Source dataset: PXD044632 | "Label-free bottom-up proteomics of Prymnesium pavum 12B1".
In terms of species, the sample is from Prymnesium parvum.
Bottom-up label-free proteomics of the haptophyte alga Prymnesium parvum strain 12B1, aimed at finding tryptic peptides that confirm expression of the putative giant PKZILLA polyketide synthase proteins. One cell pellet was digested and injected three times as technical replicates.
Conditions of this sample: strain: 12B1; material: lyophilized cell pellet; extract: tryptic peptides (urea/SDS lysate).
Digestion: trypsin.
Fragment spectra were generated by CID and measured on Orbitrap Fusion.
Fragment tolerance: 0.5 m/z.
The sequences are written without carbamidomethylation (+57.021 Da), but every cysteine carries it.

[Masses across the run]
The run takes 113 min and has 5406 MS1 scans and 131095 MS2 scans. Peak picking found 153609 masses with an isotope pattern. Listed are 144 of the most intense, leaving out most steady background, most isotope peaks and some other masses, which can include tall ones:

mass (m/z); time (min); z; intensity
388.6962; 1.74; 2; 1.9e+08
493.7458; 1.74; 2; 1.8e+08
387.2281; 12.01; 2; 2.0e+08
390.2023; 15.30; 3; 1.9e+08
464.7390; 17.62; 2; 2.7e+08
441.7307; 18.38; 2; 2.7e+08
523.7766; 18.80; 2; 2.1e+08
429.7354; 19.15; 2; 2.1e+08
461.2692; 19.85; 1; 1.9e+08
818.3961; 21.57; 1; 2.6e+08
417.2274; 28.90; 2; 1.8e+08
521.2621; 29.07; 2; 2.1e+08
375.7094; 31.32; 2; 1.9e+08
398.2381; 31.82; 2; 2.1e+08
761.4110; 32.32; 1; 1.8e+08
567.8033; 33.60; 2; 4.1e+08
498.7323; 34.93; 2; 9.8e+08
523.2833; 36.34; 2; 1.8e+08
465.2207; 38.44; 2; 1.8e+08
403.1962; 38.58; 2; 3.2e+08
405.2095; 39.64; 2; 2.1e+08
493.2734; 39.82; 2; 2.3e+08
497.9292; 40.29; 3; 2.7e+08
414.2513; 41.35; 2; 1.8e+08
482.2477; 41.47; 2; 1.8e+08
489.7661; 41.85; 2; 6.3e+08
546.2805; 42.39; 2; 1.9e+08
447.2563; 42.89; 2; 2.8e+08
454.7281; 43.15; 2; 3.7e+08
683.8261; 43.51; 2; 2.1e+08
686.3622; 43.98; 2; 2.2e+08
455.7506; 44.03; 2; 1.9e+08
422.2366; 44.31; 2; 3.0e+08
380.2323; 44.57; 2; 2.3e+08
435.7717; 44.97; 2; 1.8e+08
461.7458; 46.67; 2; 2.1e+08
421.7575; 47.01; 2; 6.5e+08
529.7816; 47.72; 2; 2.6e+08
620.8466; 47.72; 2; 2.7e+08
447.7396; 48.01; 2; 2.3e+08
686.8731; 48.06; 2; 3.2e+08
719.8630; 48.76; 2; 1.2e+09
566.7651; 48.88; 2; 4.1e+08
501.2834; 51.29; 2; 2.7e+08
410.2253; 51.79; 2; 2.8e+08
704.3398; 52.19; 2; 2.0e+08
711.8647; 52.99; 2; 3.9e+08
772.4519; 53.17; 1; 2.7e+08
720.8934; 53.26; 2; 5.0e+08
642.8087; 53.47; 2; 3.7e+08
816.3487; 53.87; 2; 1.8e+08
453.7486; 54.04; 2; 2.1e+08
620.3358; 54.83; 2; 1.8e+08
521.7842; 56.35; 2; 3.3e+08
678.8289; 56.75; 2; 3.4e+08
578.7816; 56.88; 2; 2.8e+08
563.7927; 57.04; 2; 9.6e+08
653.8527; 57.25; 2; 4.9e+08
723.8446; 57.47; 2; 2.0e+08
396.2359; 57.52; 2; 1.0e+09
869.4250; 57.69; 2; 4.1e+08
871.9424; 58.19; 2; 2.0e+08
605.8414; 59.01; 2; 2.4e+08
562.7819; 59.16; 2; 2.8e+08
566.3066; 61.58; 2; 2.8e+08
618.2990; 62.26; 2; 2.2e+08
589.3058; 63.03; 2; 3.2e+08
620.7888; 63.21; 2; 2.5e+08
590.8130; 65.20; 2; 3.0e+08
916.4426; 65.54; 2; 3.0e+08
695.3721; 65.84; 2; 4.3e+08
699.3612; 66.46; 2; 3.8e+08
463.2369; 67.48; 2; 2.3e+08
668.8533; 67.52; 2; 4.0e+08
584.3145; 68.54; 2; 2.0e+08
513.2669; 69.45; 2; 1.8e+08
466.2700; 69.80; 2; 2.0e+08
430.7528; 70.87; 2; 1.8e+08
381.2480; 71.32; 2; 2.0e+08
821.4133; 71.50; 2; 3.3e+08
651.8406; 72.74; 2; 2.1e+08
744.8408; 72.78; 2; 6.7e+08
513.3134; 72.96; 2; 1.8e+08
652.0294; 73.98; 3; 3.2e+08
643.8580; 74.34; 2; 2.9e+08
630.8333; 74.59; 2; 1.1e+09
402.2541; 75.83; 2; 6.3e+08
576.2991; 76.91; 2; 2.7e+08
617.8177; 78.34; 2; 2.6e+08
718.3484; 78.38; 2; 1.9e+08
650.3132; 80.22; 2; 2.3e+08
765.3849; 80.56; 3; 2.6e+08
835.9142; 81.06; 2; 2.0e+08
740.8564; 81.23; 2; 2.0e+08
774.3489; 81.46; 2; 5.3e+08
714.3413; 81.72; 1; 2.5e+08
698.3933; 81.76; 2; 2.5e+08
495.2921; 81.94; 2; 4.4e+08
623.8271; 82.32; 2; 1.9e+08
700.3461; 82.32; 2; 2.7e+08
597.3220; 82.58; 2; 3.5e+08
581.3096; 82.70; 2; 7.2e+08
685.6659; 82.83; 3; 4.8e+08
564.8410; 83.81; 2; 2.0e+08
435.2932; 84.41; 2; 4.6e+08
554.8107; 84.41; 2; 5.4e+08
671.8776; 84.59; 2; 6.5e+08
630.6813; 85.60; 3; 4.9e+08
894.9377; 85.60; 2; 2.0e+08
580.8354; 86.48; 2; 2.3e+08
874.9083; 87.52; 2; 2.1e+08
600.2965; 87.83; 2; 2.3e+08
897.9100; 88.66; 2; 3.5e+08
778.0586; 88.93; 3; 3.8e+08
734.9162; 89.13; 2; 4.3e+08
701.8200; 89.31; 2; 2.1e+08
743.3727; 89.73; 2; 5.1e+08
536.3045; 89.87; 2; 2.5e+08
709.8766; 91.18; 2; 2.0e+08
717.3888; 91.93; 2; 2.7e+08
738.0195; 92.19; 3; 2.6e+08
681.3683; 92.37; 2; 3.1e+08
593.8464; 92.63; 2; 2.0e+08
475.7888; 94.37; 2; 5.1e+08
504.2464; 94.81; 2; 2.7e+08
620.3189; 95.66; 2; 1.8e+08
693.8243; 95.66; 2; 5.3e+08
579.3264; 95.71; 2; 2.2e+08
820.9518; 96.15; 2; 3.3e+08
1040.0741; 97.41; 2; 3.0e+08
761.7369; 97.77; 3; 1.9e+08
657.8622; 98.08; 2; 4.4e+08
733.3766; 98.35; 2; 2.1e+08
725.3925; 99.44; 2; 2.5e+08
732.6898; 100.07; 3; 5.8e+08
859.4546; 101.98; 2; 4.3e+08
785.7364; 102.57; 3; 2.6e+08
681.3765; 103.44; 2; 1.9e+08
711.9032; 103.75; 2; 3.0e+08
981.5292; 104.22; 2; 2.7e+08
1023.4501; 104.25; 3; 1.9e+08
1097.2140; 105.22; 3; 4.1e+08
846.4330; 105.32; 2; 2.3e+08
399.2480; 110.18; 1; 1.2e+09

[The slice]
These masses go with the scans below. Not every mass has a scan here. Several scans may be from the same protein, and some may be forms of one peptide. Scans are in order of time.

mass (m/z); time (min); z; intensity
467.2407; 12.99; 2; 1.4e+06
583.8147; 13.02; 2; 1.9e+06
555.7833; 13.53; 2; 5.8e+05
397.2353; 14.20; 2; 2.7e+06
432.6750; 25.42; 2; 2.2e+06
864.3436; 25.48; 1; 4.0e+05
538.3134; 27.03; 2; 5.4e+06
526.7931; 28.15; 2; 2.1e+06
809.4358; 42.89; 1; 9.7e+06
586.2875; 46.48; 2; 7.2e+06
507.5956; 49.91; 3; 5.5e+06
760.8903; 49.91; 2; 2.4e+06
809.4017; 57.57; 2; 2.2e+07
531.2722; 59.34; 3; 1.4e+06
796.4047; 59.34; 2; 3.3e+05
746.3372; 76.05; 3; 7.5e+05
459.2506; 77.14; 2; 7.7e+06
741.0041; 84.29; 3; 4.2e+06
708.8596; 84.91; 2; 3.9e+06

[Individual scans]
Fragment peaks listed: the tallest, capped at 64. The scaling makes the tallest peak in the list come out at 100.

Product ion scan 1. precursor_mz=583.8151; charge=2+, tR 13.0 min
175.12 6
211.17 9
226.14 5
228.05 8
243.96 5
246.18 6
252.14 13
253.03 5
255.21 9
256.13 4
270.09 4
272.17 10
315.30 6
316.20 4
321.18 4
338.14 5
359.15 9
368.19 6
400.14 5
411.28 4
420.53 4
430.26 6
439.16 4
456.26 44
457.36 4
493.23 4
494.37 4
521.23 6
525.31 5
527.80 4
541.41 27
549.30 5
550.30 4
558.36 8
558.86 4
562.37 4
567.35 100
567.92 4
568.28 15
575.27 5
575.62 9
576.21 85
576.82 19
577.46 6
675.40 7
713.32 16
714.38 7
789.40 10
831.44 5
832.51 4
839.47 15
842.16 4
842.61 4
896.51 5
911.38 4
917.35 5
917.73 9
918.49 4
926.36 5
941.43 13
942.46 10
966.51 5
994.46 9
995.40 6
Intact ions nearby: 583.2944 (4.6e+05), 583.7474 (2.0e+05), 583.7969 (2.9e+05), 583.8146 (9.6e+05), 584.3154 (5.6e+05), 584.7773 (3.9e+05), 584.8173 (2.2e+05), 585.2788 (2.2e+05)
Sequence: VTAGLASHASPR
Chance of being right: 35%
Other contenders: something else, 65%
Source protein: AAA+ ATPase domain-containing protein (AB1Y20_004830, A0AB34IXV6), if the peptide is right
Peak annotations: y1 175.12; y3 359.15; y4 430.26; y5 567.35; y10 966.51; y5-H2O 549.30; y2-NH3 or b3-NH3 255.21; y2 or b3 272.17; precursor-NH3++ 575.62

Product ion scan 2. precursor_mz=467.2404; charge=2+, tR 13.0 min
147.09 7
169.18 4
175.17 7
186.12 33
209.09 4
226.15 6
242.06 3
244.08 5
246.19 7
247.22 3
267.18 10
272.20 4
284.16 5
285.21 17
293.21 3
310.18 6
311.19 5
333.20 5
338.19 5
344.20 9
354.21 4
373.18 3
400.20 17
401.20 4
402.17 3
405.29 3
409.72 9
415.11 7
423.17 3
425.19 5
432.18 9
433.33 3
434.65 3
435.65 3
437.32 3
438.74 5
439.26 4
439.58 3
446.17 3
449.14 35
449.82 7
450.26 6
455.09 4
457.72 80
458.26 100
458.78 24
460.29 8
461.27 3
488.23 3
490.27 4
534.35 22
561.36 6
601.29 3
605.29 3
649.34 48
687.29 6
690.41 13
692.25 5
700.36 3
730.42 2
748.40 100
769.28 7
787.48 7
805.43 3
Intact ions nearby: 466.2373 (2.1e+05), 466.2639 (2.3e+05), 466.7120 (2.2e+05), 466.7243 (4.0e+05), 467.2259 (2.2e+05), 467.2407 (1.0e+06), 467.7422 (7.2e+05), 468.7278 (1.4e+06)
Sequence: GKVDSNWK
Chance of being right: 99%
Source protein: TIR domain-containing protein (AB1Y20_013574, A0AB34IFY8)
Peak annotations: y1 147.09; y2 333.20; y4 534.35; y5 649.34; y6 748.40; b2 186.12; b3 285.21; b4 400.20; b6 601.29; b7 787.48; y6-H2O 730.42; b2-NH3 169.18; b3-H2O 267.18; precursor-H2O++ 458.26; b4 isotope 401.20

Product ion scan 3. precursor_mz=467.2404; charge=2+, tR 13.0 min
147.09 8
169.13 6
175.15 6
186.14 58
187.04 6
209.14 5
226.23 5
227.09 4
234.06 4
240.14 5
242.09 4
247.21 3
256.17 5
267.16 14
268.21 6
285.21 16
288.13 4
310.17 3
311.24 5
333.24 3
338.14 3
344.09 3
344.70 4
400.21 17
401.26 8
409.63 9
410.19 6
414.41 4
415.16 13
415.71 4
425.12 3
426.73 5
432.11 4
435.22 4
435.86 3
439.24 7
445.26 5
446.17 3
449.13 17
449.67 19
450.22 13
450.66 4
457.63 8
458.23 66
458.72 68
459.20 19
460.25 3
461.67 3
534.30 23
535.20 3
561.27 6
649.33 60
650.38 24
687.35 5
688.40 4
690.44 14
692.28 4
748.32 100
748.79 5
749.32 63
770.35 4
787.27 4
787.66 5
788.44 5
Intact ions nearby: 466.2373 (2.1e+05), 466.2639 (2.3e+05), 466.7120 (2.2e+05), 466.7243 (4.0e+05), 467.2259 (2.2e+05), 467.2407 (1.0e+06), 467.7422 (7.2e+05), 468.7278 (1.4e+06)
The same precursor as scan 2 and at about the same time. Recurring here: that scan's b2, b3, b4, y1, y2, y4, y5 and y6.
Sequence: GKVDSNWK
Chance of being right: 95%
Source protein: TIR domain-containing protein (AB1Y20_013574, A0AB34IFY8)
Peak annotations: y1 147.09; y2 333.24; y4 534.30; y5 649.33; y6 748.32; b2 186.14; b3 285.21; b4 400.21; b2-NH3 169.13; b3-H2O 267.16; b7-NH3 770.35; precursor-H2O++ 458.72; y4 isotope 535.20; y5 isotope 650.38

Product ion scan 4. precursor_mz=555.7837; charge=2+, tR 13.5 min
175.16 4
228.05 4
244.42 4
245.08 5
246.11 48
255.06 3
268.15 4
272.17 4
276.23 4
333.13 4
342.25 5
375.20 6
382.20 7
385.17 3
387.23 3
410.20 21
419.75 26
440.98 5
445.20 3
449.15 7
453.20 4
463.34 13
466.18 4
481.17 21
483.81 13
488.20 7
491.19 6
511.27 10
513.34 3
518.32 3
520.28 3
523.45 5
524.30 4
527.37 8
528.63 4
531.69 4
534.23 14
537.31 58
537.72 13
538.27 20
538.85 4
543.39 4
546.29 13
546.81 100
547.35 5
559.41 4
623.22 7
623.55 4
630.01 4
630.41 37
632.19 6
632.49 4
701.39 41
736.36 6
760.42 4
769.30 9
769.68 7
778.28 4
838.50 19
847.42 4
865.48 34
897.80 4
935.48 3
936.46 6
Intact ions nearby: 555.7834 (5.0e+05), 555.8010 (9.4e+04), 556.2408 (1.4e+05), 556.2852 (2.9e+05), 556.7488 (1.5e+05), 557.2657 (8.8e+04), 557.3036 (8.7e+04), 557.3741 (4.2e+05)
Sequence: GHASLPGASSAR
Chance of being right: 50%
Other contenders: something else, 50%
Source protein: tRNA-uridine aminocarboxypropyltransferase (AB1Y20_010735, A0AB34IS71), if the peptide is right
Peak annotations: y1 175.16; y2 246.11; y3 333.13; y5 491.19; y11++ 527.37; b5 466.18; b9 778.28; b10 865.48; b11 936.46; b9-H2O 760.42; b10-H2O 847.42; precursor-H2O++ 546.81

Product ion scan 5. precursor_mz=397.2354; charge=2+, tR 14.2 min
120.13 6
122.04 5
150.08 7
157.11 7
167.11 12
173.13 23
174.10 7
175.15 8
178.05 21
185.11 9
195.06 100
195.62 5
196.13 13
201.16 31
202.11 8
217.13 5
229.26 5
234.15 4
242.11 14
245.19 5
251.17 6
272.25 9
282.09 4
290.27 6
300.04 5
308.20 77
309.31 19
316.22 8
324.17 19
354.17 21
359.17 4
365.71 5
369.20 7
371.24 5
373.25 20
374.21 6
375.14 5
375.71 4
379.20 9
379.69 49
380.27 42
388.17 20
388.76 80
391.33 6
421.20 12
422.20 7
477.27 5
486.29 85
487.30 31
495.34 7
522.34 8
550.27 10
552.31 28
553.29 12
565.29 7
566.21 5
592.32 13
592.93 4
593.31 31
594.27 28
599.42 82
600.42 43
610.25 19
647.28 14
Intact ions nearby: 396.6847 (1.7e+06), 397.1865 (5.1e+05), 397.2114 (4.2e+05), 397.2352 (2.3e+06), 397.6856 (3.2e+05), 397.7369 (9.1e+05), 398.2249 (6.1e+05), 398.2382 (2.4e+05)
Sequence: GHILTPR
Chance of being right: 99%
Source protein: TIR domain-containing protein (AB1Y20_013574, A0AB34IFY8)
Peak annotations: y1 175.15; y2 272.25; y3 373.25; y4 486.29; y5 599.42; b2 195.06; b3 308.20; b4 421.20; b5 522.34; y1-H2O 157.11; b3-H2O 290.27; a2 167.11; precursor-H2O++ 388.17; y3 isotope 374.21; y4 isotope 487.30; y5 isotope 600.42

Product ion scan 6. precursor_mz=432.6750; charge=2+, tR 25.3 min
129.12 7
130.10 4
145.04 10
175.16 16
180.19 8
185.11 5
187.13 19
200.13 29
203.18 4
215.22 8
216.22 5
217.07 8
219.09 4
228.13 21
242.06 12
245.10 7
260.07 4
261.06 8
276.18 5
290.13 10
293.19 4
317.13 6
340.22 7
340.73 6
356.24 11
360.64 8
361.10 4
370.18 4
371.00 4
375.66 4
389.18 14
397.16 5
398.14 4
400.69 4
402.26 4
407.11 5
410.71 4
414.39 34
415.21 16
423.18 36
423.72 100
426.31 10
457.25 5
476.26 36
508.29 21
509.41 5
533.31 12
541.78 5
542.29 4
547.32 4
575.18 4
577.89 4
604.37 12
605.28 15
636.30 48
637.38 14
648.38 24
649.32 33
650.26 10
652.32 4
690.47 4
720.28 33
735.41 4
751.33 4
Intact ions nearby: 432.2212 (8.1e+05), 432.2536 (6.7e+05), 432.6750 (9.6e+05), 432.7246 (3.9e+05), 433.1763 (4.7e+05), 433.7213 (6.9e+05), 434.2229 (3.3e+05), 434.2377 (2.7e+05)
Sequence: GSDEWDR
Chance of being right: 99%
Source protein: Photosystem II reaction center Psb28 protein (AB1Y20_009557, A0AB34K109)
Peak annotations: y1 175.16; y2 290.13; y3 476.26; y4 605.28; y5 720.28; y5++ 360.64; b2 145.04; b3 260.07; b4 389.18; b5 575.18; b3-H2O 242.06; precursor-H2O++ 423.72

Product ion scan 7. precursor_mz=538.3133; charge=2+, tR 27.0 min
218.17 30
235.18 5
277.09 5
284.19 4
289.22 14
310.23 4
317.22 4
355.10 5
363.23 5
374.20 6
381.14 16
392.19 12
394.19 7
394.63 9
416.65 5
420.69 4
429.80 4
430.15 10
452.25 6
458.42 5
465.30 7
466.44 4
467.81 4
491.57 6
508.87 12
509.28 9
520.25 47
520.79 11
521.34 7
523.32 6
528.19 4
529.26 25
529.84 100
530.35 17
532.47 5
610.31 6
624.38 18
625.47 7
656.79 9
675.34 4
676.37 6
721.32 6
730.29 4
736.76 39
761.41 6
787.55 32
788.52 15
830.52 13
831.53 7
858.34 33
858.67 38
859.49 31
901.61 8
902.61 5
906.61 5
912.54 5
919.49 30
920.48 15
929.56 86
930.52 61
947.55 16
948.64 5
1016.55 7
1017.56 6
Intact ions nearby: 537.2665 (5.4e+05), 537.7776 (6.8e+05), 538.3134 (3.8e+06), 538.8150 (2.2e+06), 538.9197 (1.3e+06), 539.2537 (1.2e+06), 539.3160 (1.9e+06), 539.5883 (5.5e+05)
Sequence: RPIVSAYAAK
Chance of being right: 99%
Source protein: TIR domain-containing protein (AB1Y20_013574, A0AB34IFY8)
Peak annotations: y2 218.17; y3 289.22; y4 452.25; y5 523.32; y6 610.31; y9 919.49; b6 624.38; b7 787.55; b8 858.67; b9 929.56; b9-NH3 912.54; a8 830.52; y9-H2O or a9 901.61; precursor-H2O++ 529.26; b6 isotope 625.47; b7 isotope 788.52; y9 isotope 920.48; b9 isotope 930.52

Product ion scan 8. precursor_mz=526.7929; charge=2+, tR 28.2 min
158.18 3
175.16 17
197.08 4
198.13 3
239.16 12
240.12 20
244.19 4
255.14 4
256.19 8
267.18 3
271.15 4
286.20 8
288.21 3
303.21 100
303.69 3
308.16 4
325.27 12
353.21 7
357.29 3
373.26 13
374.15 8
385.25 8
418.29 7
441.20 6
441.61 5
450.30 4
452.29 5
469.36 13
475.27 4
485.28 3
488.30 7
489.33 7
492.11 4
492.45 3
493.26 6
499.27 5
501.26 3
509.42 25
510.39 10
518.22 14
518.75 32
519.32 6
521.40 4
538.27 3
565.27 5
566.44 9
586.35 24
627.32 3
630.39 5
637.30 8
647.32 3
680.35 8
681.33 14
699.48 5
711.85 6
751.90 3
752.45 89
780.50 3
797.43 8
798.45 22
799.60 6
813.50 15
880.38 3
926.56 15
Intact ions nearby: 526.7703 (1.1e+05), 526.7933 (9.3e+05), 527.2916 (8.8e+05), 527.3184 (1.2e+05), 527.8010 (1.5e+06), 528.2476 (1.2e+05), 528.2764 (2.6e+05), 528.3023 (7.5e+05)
Sequence: VRPPDDVVR
Chance of being right: 95%
Source protein: Cytidyltransferase-like domain-containing protein (AB1Y20_010637, A0AB34IRM1)
Peak annotations: y1 175.16; y3 373.26; y4 488.30; y7 797.43; b3 353.21; b4 450.30; b5 565.27; b6 680.35; y1-NH3 158.18; y5-NH3 586.35; y7-NH3 780.50; b2-NH3 239.16; a3 325.27; precursor-NH3++ 518.75

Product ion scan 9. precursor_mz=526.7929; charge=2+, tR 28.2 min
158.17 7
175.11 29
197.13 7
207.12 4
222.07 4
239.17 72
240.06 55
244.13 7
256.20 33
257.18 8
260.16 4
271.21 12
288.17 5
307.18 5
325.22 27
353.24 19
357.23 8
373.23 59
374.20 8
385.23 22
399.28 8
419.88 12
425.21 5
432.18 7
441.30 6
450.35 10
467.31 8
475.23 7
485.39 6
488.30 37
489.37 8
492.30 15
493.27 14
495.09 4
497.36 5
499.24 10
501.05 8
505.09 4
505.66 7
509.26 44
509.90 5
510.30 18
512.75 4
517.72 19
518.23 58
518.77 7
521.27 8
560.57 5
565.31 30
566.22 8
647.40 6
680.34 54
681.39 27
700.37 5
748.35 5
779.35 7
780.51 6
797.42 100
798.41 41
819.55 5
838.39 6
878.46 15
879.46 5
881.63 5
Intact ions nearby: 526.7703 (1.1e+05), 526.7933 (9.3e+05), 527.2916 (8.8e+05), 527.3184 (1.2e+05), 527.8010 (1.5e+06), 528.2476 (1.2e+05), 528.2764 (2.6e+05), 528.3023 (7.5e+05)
The same precursor as scan 8 and at about the same time. The peaks in common include that scan's b3, b4, b5, b6, y1, y3, y4 and y7.
Sequence: VRPPDDVVR
Chance of being right: 99%
Source protein: Cytidyltransferase-like domain-containing protein (AB1Y20_010637, A0AB34IRM1)
Peak annotations: y1 175.11; y3 373.23; y4 488.30; y6 700.37; y7 797.42; y7++ 399.28; b2 256.20; b3 353.24; b4 450.35; b5 565.31; b6 680.34; b8 878.46; y1-NH3 158.17; b2-NH3 239.17; b4-H2O 432.18; a3 325.22; precursor-H2O++ 518.23; y3 isotope 374.20; y4 isotope 489.37; b5 isotope 566.22; b6 isotope 681.39; y7 isotope 798.41; b8 isotope 879.46

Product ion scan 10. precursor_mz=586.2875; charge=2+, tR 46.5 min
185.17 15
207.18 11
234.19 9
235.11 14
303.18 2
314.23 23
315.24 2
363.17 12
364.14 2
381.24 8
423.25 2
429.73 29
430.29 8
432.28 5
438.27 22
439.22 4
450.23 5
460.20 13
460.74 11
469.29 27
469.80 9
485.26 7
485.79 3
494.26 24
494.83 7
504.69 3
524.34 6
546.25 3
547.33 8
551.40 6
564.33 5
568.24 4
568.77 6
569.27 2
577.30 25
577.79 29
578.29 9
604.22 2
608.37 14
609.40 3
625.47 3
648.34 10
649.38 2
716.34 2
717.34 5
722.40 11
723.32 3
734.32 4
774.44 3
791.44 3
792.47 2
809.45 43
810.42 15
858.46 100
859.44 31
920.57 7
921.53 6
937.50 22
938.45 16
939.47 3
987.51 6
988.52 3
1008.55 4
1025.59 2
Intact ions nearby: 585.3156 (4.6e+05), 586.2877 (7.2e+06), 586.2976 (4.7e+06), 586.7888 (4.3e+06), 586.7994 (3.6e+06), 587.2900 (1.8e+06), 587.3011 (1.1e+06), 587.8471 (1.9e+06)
Sequence: YAQSNGLGFSK
Chance of being right: 99%
Source protein: Photosystem II reaction center Psb28 protein (AB1Y20_009557, A0AB34K109)
Peak annotations: y2 234.19; y3 381.24; y4 438.27; y5 551.40; y6 608.37; y7 722.40; y8 809.45; y9 937.50; y9++ 469.29; b2 235.11; b3 363.17; b4 450.23; b5 564.33; b7 734.32; b10 1025.59; b4-H2O 432.28; b5-H2O 546.25; b5-NH3 547.33; b6-NH3 604.22; b7-H2O 716.34; b7-NH3 717.34; b8-NH3 774.44; a2 207.18; precursor-H2O++ 577.30; y4 isotope 439.22; y6 isotope 609.40; y7 isotope 723.32; y8 isotope 810.42

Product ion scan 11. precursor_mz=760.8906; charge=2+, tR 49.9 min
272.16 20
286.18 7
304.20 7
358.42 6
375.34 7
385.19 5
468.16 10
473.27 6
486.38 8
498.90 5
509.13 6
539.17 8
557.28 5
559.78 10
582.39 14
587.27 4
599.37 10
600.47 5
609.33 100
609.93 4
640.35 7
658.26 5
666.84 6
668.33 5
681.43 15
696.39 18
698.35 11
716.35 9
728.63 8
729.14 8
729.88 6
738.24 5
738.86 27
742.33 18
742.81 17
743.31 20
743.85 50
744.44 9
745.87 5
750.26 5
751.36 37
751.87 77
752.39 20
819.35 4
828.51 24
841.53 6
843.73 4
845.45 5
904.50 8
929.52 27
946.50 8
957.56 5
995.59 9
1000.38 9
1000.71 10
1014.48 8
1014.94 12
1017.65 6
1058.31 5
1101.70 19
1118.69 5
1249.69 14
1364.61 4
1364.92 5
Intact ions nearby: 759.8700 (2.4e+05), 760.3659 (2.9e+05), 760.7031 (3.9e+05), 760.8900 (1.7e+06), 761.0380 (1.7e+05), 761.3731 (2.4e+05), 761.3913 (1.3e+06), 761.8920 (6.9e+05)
Sequence: STDVTATFVNGRPR
Chance of being right: 99%
Source protein: Photosystem II reaction center Psb28 protein (AB1Y20_009557, A0AB34K109)
Peak annotations: y2 272.16; y5 599.37; y6 698.35; y7 845.45; y8 946.50; y9 1017.65; y10 1118.69; y10++ 559.78; y11++ 609.33; y12++ 666.84; b3 304.20; b12 1249.69; y4-NH3 468.16; y5-NH3 582.39; y6-NH3 681.43; y7-NH3 828.51; y8-NH3 929.52; y10-NH3 1101.70; b3-H2O 286.18; b4-H2O 385.19; b5-H2O 486.38; b6-H2O 557.28; b7-H2O 658.26; b9-H2O 904.50; a4 375.34; precursor-H2O++ 751.87; y5 isotope 600.47

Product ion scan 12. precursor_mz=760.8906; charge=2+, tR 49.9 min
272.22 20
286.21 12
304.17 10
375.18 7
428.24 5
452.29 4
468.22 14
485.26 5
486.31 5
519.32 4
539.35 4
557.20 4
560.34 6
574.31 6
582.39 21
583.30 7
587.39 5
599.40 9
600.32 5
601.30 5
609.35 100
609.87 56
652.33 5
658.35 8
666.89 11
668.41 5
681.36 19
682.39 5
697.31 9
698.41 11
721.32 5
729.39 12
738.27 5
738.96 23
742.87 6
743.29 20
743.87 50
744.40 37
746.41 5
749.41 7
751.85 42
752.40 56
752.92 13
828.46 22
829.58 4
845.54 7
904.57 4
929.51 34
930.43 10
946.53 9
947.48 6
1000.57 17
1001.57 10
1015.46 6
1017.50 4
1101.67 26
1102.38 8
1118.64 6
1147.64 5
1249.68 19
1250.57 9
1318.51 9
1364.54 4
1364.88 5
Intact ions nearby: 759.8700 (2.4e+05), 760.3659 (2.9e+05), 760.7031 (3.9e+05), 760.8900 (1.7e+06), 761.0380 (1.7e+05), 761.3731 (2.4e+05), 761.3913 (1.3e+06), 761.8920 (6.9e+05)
The same precursor as scan 11 and at about the same time. Shared peaks include scan 11's y5, y6, y7, y8, y9, y10, y11++ and y12++.
Sequence: STDVTATFVNGRPR
Chance of being right: 99%
Source protein: Photosystem II reaction center Psb28 protein (AB1Y20_009557, A0AB34K109)
Peak annotations: y2 272.22; y3 428.24; y4 485.26; y5 599.40; y6 698.41; y7 845.54; y8 946.53; y9 1017.50; y10 1118.64; y11++ 609.35; y12++ 666.89; b3 304.17; b12 1249.68; y4-NH3 468.22; y5-NH3 582.39; y6-NH3 681.36; y7-NH3 828.46; y8-NH3 929.51; y9-NH3 1000.57; y10-NH3 1101.67; b3-H2O 286.21; b5-H2O 486.31; b6-H2O 557.20; b7-H2O 658.35; b9-H2O 904.57; a4 375.18; precursor-H2O++ 751.85; y5-NH3 isotope 583.30; y6-NH3 isotope 682.39; y7-NH3 isotope 829.58; y8-NH3 isotope 930.43; y8 isotope 947.48; y9-NH3 isotope 1001.57; b12 isotope 1250.57

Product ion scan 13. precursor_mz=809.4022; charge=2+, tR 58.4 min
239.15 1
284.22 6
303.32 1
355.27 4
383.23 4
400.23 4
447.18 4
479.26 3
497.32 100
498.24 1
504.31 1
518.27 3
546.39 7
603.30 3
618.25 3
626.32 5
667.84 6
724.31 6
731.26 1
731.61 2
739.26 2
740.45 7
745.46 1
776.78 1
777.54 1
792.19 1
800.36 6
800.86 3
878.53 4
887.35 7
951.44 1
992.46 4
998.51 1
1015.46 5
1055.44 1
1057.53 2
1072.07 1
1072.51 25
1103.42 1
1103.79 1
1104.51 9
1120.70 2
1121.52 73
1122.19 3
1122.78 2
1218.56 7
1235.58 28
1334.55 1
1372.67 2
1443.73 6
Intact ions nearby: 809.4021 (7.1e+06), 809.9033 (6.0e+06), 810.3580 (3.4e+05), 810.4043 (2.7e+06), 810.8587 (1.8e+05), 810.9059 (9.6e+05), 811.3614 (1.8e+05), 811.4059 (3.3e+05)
Sequence: MLSSSPHFSDLLQR
Chance of being right: 70%
Other contenders: something else, 30%
Source protein: Cation/H+ exchanger domain-containing protein (AB1Y20_014151, A0AB34IEC4), if the peptide is right
Peak annotations: y7 878.53; y8 1015.46; b6 603.30; b7 740.45; b8 887.35; b13 1443.73; y5-H2O 626.32; b10-NH3 1072.51; precursor-H2O++ 800.36

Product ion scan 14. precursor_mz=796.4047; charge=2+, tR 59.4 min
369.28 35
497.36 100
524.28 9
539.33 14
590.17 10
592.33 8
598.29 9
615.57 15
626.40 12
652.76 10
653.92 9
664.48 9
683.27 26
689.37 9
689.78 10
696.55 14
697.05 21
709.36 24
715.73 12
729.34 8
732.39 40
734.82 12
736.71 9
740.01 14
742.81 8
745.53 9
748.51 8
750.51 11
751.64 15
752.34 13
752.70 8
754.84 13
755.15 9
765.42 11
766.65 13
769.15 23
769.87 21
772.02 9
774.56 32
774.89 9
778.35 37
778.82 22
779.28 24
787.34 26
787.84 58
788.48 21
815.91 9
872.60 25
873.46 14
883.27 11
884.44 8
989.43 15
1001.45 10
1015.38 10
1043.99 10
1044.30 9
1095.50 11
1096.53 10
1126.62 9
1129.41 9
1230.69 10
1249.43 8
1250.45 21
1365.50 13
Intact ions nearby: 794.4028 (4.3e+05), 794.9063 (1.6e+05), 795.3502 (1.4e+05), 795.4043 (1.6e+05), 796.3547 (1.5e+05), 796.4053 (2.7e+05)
Sequence: LTFTEQYPDKPPR
Chance of being right: 99%
Source protein: UBC core domain-containing protein (AB1Y20_021076, A0AB34JJD6)
Peak annotations: y3 369.28; y4 497.36; y6 709.36; y7 872.60; y9 1129.41; y10 1230.69; y11++ 689.37; y12++ 740.01; b5 592.33; b7 883.27; b9 1095.50; precursor-H2O++ 787.84; y7 isotope 873.46

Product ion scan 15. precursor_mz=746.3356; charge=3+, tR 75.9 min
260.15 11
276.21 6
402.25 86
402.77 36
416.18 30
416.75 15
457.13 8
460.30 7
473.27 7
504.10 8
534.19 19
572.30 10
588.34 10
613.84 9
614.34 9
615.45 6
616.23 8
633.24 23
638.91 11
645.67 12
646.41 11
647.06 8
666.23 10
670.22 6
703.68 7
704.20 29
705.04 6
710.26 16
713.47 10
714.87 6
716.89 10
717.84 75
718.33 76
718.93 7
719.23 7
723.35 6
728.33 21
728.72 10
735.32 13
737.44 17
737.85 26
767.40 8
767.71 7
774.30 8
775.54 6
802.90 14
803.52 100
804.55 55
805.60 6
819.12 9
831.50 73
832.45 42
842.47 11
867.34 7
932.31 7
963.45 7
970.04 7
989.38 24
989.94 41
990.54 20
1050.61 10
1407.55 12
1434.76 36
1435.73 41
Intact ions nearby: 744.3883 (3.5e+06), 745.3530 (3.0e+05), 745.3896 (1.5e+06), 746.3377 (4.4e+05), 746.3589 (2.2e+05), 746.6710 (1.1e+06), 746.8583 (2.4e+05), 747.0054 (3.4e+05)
Sequence: VCDEEADKPCAMPSIVLM(+15.99)R
Chance of being right: 99%
Source protein: Cytidyltransferase-like domain-containing protein (AB1Y20_010637, A0AB34IRM1)
Peak annotations: y4 534.19; y7 831.50; y7++ 416.18; y11++ 645.67; y12++ 710.26; y13++ 767.40; y14++ 802.90; y15++ 867.34; y16++ 932.31; y17++ 989.94; y18+++ 713.47; b2 260.15; b4 504.10; b5 633.24; b6 704.20; b7 819.12; b12++ 703.68; y10-H2O++ 588.34; b6 isotope 705.04; y7 isotope 832.45

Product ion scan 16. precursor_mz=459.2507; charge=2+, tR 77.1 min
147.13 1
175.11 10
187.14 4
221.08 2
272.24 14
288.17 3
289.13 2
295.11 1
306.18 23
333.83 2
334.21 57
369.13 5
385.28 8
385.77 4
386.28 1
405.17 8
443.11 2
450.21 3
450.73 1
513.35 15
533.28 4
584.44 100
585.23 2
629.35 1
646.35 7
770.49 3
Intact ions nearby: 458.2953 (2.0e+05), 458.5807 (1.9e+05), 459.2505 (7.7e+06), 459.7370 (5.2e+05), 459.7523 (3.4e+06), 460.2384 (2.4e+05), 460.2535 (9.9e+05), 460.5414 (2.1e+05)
Sequence: FWAQIPR
Chance of being right: 99%
Source protein: TIR domain-containing protein (AB1Y20_013574, A0AB34IFY8)
Peak annotations: y1 175.11; y2 272.24; y3 385.28; y4 513.35; y5 584.44; y6 770.49; y6++ 385.77; b2 334.21; b3 405.17; b4 533.28; b5 646.35; b5-NH3 629.35; a2 306.18; precursor-H2O++ 450.21

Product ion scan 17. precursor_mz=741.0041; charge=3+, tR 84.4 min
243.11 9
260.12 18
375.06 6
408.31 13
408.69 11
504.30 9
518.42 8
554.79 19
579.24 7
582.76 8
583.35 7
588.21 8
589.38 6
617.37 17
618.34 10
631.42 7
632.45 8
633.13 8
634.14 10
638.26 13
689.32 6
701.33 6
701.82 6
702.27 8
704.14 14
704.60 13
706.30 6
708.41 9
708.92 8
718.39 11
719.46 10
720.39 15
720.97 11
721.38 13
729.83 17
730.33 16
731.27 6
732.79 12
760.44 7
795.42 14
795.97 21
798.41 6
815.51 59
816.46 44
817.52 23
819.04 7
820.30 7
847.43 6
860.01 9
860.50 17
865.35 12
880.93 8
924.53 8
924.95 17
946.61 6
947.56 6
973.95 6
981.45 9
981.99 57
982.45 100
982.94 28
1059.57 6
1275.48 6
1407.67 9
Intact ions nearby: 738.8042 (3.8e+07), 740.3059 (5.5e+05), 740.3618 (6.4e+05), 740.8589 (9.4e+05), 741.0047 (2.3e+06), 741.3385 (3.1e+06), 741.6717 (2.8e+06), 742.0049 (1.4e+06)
Against scan 15, this peptide measures about 15.99 Da lighter. The peaks in common include scan 15's b2, b4 and b5. Shifted by that mass, divided by the ion's charge: that scan's y4 to 518.42, y7 to 815.51, y7++ to 408.31, y12++ to 701.82, y17++ to 981.45.
Sequence: VCDEEADKPCAMPSIVLMR
Chance of being right: 99%
Source protein: Cytidyltransferase-like domain-containing protein (AB1Y20_010637, A0AB34IRM1)
Peak annotations: y4 518.42; y5 631.42; y6 718.39; y7 815.51; y7++ 408.31; y8 946.61; y12++ 701.82; y17++ 981.45; b2 260.12; b3 375.06; b4 504.30; b5 633.13; b11 1275.48; b14++ 795.97; y6-NH3 701.33; y7-NH3 798.41; b11++ or y11++ 638.26; b6 or b12++ 704.14

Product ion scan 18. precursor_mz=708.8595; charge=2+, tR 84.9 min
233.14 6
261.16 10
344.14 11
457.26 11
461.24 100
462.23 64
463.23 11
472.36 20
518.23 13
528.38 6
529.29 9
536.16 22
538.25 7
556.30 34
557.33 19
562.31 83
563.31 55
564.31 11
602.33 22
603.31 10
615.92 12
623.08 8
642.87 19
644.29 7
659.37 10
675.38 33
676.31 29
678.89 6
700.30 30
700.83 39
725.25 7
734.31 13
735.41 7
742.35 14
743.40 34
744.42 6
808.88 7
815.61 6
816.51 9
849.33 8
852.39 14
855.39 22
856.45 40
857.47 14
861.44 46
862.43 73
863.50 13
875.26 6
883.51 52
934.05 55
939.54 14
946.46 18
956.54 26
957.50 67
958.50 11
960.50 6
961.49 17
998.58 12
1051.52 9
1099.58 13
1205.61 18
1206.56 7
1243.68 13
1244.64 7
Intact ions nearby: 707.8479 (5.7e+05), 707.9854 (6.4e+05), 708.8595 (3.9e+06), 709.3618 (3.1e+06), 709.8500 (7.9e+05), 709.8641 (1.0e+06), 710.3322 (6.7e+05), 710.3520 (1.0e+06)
Sequence: LVDEVWITPCGK
Chance of being right: 99%
Source protein: Cytidyltransferase-like domain-containing protein (AB1Y20_010637, A0AB34IRM1)
Peak annotations: y4 461.24; y5 562.31; y6 675.38; y7 861.44; y8 960.50; b4 457.26; b5 556.30; b6 742.35; b7 855.39; b8 956.54; b5-H2O 538.25; a5 528.38; precursor-NH3++ 700.83

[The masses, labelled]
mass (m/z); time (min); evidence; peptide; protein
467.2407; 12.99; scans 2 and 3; GKVDSNWK; TIR domain-containing protein (A0AB34IFY8)
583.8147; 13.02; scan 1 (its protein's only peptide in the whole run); VTAGLASHASPR (only a guess); AAA+ ATPase domain-containing protein (A0AB34IXV6), if the peptide is right (rests on one peptide)
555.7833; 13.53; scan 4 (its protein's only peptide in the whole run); GHASLPGASSAR (only a guess); tRNA-uridine aminocarboxypropyltransferase (A0AB34IS71), if the peptide is right (rests on one peptide)
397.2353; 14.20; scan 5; GHILTPR; TIR domain-containing protein (A0AB34IFY8)
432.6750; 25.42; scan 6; GSDEWDR; Photosystem II reaction center Psb28 protein (A0AB34K109)
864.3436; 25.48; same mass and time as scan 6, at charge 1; GSDEWDR; Photosystem II reaction center Psb28 protein (A0AB34K109)
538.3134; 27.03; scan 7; RPIVSAYAAK; TIR domain-containing protein (A0AB34IFY8)
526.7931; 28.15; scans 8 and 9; VRPPDDVVR; Cytidyltransferase-like domain-containing protein (A0AB34IRM1)
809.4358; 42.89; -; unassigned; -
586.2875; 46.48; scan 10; YAQSNGLGFSK; Photosystem II reaction center Psb28 protein (A0AB34K109)
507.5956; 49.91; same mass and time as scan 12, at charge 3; STDVTATFVNGRPR; Photosystem II reaction center Psb28 protein (A0AB34K109)
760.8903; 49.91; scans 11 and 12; STDVTATFVNGRPR; Photosystem II reaction center Psb28 protein (A0AB34K109)
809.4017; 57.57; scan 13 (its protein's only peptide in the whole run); MLSSSPHFSDLLQR (uncertain); Cation/H+ exchanger domain-containing protein (A0AB34IEC4), if the peptide is right (rests on one peptide)
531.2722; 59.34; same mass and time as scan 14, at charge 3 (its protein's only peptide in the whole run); LTFTEQYPDKPPR; UBC core domain-containing protein (A0AB34JJD6) (rests on one peptide)
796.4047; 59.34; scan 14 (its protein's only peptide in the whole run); LTFTEQYPDKPPR; UBC core domain-containing protein (A0AB34JJD6) (rests on one peptide)
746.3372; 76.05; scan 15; VCDEEADKPCAMPSIVLM(+15.99)R; Cytidyltransferase-like domain-containing protein (A0AB34IRM1)
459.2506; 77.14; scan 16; FWAQIPR; TIR domain-containing protein (A0AB34IFY8)
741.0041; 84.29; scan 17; VCDEEADKPCAMPSIVLMR; Cytidyltransferase-like domain-containing protein (A0AB34IRM1)
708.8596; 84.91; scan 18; LVDEVWITPCGK; Cytidyltransferase-like domain-containing protein (A0AB34IRM1)

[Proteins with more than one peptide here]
- Scans 2, 3, 5, 7 and 16: 4 peptides of TIR domain-containing protein (AB1Y20_013574, A0AB34IFY8). These scans cover residues 86-95, 177-191 and 221-227 of its 249 residues.
- Scans 6, 10, 11 and 12: 3 peptides of Photosystem II reaction center Psb28 protein (AB1Y20_009557, A0AB34K109). These scans cover residues 131-144, 154-160 and 168-178 of its 179 residues.
- Scans 8, 9, 15, 17 and 18: 3 peptides of Cytidyltransferase-like domain-containing protein (AB1Y20_010637, A0AB34IRM1). These scans cover residues 119-130, 164-182 and 281-289 of its 332 residues.